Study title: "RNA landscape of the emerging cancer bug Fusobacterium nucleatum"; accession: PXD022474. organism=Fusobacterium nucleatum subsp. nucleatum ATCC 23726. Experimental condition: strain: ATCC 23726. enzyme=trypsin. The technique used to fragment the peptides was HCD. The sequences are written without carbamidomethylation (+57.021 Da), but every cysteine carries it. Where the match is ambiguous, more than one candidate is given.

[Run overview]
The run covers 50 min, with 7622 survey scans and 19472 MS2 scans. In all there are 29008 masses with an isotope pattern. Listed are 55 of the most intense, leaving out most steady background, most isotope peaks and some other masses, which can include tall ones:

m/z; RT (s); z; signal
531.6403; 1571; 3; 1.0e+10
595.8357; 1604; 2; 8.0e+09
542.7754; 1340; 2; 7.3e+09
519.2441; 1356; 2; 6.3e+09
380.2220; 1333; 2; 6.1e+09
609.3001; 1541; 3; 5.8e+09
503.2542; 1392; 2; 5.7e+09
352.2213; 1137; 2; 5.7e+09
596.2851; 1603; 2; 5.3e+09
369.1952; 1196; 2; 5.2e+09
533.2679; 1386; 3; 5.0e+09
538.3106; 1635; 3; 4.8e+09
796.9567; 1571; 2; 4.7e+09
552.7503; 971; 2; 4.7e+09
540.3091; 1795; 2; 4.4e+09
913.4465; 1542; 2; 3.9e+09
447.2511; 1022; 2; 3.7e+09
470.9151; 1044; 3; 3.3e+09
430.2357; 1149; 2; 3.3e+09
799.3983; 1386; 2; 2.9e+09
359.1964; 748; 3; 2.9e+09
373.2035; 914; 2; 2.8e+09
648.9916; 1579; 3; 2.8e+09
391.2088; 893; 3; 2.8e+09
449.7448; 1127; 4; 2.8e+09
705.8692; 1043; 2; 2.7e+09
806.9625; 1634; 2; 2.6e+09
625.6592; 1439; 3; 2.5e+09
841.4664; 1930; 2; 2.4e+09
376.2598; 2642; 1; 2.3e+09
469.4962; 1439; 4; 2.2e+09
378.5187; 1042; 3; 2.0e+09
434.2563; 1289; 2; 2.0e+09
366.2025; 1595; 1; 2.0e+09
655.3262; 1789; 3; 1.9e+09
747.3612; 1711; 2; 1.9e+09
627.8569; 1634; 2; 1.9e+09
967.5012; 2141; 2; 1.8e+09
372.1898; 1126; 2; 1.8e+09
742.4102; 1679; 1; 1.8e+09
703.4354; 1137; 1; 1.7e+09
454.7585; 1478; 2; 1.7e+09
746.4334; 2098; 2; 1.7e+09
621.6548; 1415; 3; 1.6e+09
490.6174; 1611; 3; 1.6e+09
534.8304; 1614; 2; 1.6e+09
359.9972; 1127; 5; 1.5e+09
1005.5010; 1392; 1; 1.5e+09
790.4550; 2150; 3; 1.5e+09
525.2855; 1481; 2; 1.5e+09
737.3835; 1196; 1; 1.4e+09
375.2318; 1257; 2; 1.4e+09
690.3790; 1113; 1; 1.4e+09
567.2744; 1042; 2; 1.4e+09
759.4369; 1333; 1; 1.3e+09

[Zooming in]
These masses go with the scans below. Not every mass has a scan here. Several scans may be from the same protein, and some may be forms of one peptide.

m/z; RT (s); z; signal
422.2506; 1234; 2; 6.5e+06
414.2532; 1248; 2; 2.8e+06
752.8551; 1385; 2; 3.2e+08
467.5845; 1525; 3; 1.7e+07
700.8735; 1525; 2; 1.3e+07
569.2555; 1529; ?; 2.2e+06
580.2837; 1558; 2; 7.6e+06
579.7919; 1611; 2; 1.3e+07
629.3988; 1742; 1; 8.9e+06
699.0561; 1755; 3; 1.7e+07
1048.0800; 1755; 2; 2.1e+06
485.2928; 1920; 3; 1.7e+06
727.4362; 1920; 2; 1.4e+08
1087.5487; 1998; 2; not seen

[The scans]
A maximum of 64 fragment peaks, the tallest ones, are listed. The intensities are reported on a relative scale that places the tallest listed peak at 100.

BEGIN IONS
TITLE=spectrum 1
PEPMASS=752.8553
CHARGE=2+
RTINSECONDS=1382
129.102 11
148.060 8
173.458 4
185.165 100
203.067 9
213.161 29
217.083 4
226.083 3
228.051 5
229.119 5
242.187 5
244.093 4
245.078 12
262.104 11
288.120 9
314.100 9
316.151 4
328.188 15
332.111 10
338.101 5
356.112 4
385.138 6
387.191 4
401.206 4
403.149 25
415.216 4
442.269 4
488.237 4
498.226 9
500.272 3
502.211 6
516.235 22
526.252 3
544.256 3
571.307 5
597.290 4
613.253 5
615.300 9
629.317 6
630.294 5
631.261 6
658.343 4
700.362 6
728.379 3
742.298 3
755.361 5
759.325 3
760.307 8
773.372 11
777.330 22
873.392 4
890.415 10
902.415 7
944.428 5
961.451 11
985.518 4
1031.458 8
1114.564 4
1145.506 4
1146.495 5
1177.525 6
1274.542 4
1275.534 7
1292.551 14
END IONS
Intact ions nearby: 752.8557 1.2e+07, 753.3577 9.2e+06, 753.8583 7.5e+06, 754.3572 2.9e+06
Candidate: VIDSEALKEEENE
Est. probability: 99%
Fragment matches:
148.060: y1
262.104: y2
777.330: y6
890.415: y7
961.451: y8
1177.525: y10
1292.551: y11
213.161: b2
328.188: b3
415.216: b4
544.256: b5
615.300: b6
728.379: b7
985.518: b9
1114.564: b10
244.093: y2-H2O
245.078: y2-NH3
759.325: y6-H2O
760.307: y6-NH3
873.392: y7-NH3
944.428: y8-NH3
1274.542: y11-H2O
1275.534: y11-NH3
526.252: b5-H2O
597.290: b6-H2O
185.165: a2
203.067: DS internal
217.083: SE internal
229.119: ID internal
242.187: LK internal
288.120: SEA internal
314.100: DSE-H2O internal
316.151: IDS internal
332.111: DSE internal
387.191: KEE internal
401.206: SEAL internal
403.149: DSEA internal
442.269: EALK internal
500.272: LKEE internal

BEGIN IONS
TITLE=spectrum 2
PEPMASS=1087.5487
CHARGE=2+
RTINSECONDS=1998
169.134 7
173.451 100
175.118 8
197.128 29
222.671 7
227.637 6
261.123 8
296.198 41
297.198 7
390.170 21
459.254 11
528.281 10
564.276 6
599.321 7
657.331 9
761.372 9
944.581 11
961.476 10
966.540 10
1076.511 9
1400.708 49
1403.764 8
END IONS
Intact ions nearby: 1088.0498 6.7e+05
Candidate: [Delta:H(2)C(2)]-VAVYSEVPNIDTVGACIGQR
Est. probability: 40%
Other candidates: other [60%]
Fragment matches:
175.118: y1
761.372: y7
961.476: y9
1076.511: y10
1400.708: y13
197.128: b2
296.198: b3
459.254: b4
528.281: b5-H2O
657.331: b6-H2O
169.134: a2

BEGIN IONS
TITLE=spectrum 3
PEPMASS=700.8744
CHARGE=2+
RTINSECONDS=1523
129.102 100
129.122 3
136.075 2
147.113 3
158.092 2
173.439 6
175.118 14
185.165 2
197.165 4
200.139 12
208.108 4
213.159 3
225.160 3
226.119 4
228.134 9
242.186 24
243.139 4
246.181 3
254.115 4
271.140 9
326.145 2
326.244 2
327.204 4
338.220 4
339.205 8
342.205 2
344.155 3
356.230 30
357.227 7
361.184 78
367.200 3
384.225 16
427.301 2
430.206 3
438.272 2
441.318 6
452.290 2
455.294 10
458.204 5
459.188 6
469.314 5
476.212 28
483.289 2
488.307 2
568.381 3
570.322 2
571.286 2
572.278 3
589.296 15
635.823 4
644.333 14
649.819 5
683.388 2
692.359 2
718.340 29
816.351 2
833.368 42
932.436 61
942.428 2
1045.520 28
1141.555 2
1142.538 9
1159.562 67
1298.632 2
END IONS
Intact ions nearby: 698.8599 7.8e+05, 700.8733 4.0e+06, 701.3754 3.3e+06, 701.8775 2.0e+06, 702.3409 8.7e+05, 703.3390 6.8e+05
Candidate: IKNIVDELN[Deamidated]GER
Est. probability: 99%
Fragment matches:
175.118: y1
361.184: y3
476.212: y4
589.296: y5
718.340: y6
833.368: y7
932.436: y8
1045.520: y9
1159.562: y10
644.333: y11++
242.186: b2
356.230: b3
469.314: b4
568.381: b5
158.092: y1-NH3
344.155: y3-NH3
458.204: y4-H2O
459.188: y4-NH3
571.286: y5-H2O
1141.555: y10-H2O
1142.538: y10-NH3
635.823: y11-NH3++
225.160: b2-NH3
338.220: b3-H2O
339.205: b3-NH3
452.290: b4-NH3
441.318: a4
692.359: prec-NH3++
185.165: IV-CO internal
200.139: NI-CO internal
213.159: IV internal
228.134: NI internal
327.204: NIV internal

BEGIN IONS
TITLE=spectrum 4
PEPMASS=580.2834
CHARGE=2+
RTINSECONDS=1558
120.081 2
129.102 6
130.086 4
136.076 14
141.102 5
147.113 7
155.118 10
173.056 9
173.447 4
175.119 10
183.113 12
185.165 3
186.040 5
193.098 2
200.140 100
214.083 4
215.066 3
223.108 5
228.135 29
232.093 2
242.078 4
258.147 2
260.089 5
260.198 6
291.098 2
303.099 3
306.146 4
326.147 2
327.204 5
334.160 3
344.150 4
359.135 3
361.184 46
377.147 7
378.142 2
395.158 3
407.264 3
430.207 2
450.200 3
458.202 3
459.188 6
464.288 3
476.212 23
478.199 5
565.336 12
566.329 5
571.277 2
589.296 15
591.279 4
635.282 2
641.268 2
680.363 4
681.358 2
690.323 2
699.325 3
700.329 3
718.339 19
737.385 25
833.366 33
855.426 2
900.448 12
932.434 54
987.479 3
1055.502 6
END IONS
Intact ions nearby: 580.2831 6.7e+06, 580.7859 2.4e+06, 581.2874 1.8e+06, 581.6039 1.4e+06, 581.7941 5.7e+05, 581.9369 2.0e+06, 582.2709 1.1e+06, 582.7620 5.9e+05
Compared with scan 3, this peptide measures about 241.18 Da lighter. The peaks in common include that scan's y1, y3, y4, y5, y6, y7 and y8. Shifted by that mass: that scan's b4 to 228.135 (b2 here), b5 to 327.204 (b3 here).
Candidate: NIVDELN[Deamidated]GER
Est. probability: 99%
Fragment matches:
175.119: y1
361.184: y3
476.212: y4
589.296: y5
718.339: y6
833.366: y7
932.434: y8
228.135: b2
327.204: b3
571.277: b5
458.202: y4-H2O
459.188: y4-NH3
700.329: y6-H2O
200.140: a2
173.056: N[Deamidated]G internal

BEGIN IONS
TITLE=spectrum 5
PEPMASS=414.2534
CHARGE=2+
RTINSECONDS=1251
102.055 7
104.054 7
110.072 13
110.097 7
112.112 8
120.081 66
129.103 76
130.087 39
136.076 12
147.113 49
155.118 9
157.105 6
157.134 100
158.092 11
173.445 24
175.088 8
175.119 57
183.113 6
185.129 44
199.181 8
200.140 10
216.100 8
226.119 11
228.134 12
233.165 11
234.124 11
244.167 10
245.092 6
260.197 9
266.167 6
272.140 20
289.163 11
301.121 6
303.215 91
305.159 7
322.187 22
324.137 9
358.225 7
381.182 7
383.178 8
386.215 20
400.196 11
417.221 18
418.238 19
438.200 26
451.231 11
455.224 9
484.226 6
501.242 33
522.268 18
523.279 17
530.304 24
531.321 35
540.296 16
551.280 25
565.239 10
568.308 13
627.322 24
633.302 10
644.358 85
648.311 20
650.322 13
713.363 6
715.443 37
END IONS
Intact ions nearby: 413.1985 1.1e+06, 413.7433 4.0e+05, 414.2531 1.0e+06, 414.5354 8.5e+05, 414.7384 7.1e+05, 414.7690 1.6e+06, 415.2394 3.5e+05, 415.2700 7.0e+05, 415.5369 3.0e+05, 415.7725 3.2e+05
Candidate: [Delta:H(2)C(2)]-KNEGLLK
Est. probability: 35%
Other candidates: other [65%]
Fragment matches:
147.113: y1
260.197: y2
155.118: b1
455.224: b4
568.308: b5
129.103: y1-H2O
130.087: y1-NH3
438.200: b4-NH3
551.280: b5-NH3
102.055: E immonium

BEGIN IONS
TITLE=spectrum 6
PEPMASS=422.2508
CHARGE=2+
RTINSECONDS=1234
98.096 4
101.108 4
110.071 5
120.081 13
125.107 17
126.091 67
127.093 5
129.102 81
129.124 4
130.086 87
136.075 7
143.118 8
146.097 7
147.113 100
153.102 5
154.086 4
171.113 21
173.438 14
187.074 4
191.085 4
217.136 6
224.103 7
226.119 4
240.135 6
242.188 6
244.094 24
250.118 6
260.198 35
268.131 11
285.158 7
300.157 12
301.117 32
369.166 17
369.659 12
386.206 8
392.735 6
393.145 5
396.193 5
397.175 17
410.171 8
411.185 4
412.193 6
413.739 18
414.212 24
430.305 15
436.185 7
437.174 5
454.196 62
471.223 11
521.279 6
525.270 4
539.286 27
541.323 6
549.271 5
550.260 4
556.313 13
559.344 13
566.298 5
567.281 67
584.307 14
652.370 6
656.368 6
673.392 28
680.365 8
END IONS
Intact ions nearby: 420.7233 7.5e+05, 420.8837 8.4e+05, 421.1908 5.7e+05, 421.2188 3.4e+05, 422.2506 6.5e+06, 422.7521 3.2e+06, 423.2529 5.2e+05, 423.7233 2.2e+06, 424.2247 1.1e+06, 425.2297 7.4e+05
Candidate: [Acetyl]-KNEGLLK
Est. probability: 90%
Fragment matches:
147.113: y1
260.198: y2
430.305: y4
559.344: y5
673.392: y6
171.113: b1
285.158: b2
471.223: b4
584.307: b5
129.102: y1-H2O
130.086: y1-NH3
242.188: y2-H2O
656.368: y6-NH3
268.131: b2-NH3
396.193: b3-H2O
397.175: b3-NH3
454.196: b4-NH3
566.298: b5-H2O
567.281: b5-NH3
680.365: b6-NH3
143.118: a1
386.206: a3
556.313: a5
413.739: prec-NH3++
187.074: EG internal
244.094: NE internal
300.157: EGL internal
301.117: NEG internal
101.108: K immonium

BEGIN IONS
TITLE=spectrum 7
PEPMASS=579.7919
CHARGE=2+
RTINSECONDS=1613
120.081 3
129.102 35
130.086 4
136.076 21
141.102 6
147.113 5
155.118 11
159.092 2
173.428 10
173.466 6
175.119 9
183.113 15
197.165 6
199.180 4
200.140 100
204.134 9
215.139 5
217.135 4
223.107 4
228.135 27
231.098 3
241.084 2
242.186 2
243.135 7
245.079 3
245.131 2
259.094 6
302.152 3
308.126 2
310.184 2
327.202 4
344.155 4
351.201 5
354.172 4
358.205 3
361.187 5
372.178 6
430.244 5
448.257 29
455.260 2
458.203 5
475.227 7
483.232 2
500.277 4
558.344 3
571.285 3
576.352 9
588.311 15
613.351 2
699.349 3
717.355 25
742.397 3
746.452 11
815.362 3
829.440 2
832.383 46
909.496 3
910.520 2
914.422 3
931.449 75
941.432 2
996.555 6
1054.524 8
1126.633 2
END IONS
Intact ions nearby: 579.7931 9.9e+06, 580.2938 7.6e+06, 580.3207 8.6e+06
Against scan 4, the neutral mass is about 0.98 Da lighter. The peaks in common include scan 4's b2, b3, y1 and y3. Moved by the same mass: that scan's y4 to 475.227, y5 to 588.311, y6 to 717.355, y7 to 832.383, y8 to 931.449.
Candidate: NIVDELNGER
Est. probability: 99%
Fragment matches:
175.119: y1
361.187: y3
475.227: y4
588.311: y5
717.355: y6
832.383: y7
931.449: y8
228.135: b2
327.202: b3
344.155: y3-NH3
458.203: y4-NH3
699.349: y6-H2O
815.362: y7-NH3
914.422: y8-NH3
200.140: a2
215.139: EL-CO internal
243.135: EL internal
245.079: DE internal

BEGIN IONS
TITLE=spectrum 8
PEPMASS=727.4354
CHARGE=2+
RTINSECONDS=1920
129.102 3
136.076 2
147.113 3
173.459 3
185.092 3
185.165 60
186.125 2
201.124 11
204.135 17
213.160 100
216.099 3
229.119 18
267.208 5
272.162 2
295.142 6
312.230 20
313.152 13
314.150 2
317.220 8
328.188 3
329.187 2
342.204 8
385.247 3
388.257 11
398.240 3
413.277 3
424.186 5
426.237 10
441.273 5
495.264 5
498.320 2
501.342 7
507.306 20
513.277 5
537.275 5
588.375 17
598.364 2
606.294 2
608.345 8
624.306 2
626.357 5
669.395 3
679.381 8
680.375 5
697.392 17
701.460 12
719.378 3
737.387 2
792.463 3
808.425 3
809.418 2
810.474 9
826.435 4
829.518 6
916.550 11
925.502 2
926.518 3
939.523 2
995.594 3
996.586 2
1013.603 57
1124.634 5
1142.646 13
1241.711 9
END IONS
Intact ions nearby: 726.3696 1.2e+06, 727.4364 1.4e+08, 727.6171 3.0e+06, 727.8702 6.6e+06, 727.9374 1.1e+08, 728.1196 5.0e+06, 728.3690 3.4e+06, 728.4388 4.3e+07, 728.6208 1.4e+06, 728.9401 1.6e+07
Candidate: VLVEPSQLSLAIGK
Est. probability: 99%
Fragment matches:
147.113: y1
204.135: y2
317.220: y3
388.257: y4
501.342: y5
588.375: y6
701.460: y7
829.518: y8
916.550: y9
1013.603: y10
507.306: y10++
1142.646: y11
1241.711: y12
213.160: b2
312.230: b3
441.273: b4
129.102: y1-H2O
186.125: y2-H2O
995.594: y10-H2O
996.586: y10-NH3
1124.634: y11-H2O
669.395: y13-NH3++
185.165: a2
413.277: a4
185.092: PS internal
201.124: LS internal
216.099: SQ internal
229.119: VE internal
272.162: SLA internal
295.142: PSQ-H2O internal
313.152: PSQ internal
342.204: LVE internal
385.247: LSLA internal
426.237: PSQL internal
626.357: PSQLSL internal

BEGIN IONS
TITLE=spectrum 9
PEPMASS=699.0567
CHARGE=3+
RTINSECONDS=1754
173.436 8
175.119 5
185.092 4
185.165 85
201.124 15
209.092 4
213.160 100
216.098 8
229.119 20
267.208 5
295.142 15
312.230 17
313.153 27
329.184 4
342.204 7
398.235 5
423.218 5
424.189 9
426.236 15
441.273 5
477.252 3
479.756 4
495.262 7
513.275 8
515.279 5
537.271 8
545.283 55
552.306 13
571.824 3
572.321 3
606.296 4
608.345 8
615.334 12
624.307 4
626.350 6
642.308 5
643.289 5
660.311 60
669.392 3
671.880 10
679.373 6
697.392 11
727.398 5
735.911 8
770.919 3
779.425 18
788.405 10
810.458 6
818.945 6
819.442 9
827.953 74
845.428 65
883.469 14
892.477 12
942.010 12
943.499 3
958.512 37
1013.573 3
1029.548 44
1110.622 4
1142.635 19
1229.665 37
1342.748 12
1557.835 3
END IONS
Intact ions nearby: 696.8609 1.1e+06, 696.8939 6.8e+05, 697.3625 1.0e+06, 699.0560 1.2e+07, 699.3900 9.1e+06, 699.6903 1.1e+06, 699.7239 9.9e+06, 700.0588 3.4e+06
Compared with scan 8, this peptide measures about 641.29 Da heavier. The peaks in common include scan 8's b2, b3 and b4. Shifted by that mass: that scan's y1 to 788.405 (y7 here), y2 to 845.428 (y8 here), y3 to 958.512 (y9 here), y4 to 1029.548 (y10 here), y5 to 1142.635 (y11 here).
Candidate: VLVEPSQLSLAIGKN[Deamidated]GQNAR
Est. probability: 99%
Fragment matches:
175.119: y1
545.283: y5
660.311: y6
788.405: y7
845.428: y8
423.218: y8++
958.512: y9
479.756: y9++
1029.548: y10
515.279: y10++
1142.635: y11
571.824: y11++
1229.665: y12
615.334: y12++
1342.748: y13
671.880: y13++
735.911: y14++
1557.835: y15
779.425: y15++
827.953: y16++
892.477: y17++
942.010: y18++
213.160: b2
312.230: b3
441.273: b4
643.289: y6-NH3
727.398: y14-NH3++
770.919: y15-NH3++
818.945: y16-H2O++
819.442: y16-NH3++
883.469: y17-H2O++
185.165: a2
185.092: PS internal
201.124: LS internal
216.098: SQ internal
229.119: VE internal
295.142: PSQ-H2O internal
313.153: PSQ internal
329.184: SQL internal
342.204: LVE internal
426.236: PSQL internal
572.321: y11++ isotope

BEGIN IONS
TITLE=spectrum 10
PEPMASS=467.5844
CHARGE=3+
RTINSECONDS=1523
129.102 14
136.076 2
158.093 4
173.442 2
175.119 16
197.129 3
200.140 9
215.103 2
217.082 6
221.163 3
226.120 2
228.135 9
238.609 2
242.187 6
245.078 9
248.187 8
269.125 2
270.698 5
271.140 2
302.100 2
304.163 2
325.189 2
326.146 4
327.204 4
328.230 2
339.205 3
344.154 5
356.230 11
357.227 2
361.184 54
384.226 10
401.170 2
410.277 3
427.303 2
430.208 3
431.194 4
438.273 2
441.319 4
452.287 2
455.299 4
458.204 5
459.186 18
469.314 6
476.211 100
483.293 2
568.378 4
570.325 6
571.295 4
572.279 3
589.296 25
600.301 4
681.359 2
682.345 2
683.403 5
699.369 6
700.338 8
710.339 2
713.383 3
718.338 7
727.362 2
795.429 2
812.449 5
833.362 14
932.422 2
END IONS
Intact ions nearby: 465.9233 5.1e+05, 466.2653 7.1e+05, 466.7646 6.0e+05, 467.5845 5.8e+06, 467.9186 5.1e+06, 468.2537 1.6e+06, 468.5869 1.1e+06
The same neutral mass as scan 3, in a different charge state and at about the same time. Shared peaks include scan 3's b4, b5, y1, y3, y4, y5, y6 and y7.
Candidate: IKNIVDELN[Deamidated]GER
Est. probability: 98%
Fragment matches:
175.119: y1
304.163: y2
361.184: y3
476.211: y4
238.609: y4++
589.296: y5
718.338: y6
833.362: y7
242.187: b2
356.230: b3
469.314: b4
568.378: b5
683.403: b6
812.449: b7
158.093: y1-NH3
344.154: y3-NH3
458.204: y4-H2O
459.186: y4-NH3
339.205: b3-NH3
452.287: b4-NH3
795.429: b7-NH3
441.319: a4
200.140: NI-CO internal
215.103: VD internal
217.082: DE-CO internal
228.135: NI internal
245.078: DE internal
302.100: N[Deamidated]GE internal
327.204: NIV internal
455.299: KNIV internal

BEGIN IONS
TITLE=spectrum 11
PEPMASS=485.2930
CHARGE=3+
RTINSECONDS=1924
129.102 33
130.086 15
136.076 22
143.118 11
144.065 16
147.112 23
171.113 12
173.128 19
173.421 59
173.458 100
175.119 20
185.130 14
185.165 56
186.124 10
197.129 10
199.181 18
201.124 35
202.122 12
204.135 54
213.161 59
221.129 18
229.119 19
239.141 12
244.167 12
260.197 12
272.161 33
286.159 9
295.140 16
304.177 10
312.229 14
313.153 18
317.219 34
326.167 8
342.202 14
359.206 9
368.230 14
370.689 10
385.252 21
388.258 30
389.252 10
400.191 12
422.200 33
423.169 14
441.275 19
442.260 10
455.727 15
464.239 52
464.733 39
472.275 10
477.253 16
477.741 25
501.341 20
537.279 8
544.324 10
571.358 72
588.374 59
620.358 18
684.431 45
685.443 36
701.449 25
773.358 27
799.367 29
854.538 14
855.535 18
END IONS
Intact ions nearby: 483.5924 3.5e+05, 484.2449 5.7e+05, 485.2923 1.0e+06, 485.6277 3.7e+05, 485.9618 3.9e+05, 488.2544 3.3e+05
Same neutral mass as scan 8, at another charge and at about the same time. The peaks in common include scan 8's b3, b4, y1, y2, y3, y4, y5 and y6.
Candidate: VLVEPSQLSLAIGK
Est. probability: 99%
Fragment matches:
147.112: y1
204.135: y2
317.219: y3
388.258: y4
501.341: y5
588.374: y6
213.161: b2
312.229: b3
441.275: b4
129.102: y1-H2O
130.086: y1-NH3
186.124: y2-H2O
684.431: y7-NH3
185.165: a2
272.161: SLA internal
295.140: PSQ-H2O internal
313.153: PSQ internal
342.202: LVE internal

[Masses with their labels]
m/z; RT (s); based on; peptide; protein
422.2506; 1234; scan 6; [Acetyl]-KNEGLLK; nusA
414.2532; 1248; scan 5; [Delta:H(2)C(2)]-KNEGLLK (only a guess); nusA, if the peptide is right
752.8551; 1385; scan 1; VIDSEALKEEENE; nusA
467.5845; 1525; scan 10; IKNIVDELN[Deamidated]GER; nusA
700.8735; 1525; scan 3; IKNIVDELN[Deamidated]GER; nusA
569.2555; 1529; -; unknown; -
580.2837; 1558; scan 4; NIVDELN[Deamidated]GER; nusA
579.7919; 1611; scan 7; NIVDELNGER; nusA
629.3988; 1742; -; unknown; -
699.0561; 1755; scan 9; VLVEPSQLSLAIGKN[Deamidated]GQNAR; nusA
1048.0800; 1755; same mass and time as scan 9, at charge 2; VLVEPSQLSLAIGKN[Deamidated]GQNAR; nusA
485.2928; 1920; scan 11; VLVEPSQLSLAIGK; nusA
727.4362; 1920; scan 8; VLVEPSQLSLAIGK; nusA
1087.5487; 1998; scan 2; [Delta:H(2)C(2)]-VAVYSEVPNIDTVGACIGQR (only a guess); nusA, if the peptide is right

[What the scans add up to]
- Scans 1, 3, 4, 6, 7, 8, 9, 10 and 11: 6 peptides of Transcription termination/antitermination protein NusA (nusA, D5RDJ3). These scans cover residues 206-212, 265-276, 312-331 and 345-357 of its 357 residues. Scans 2 and 5 may belong here too.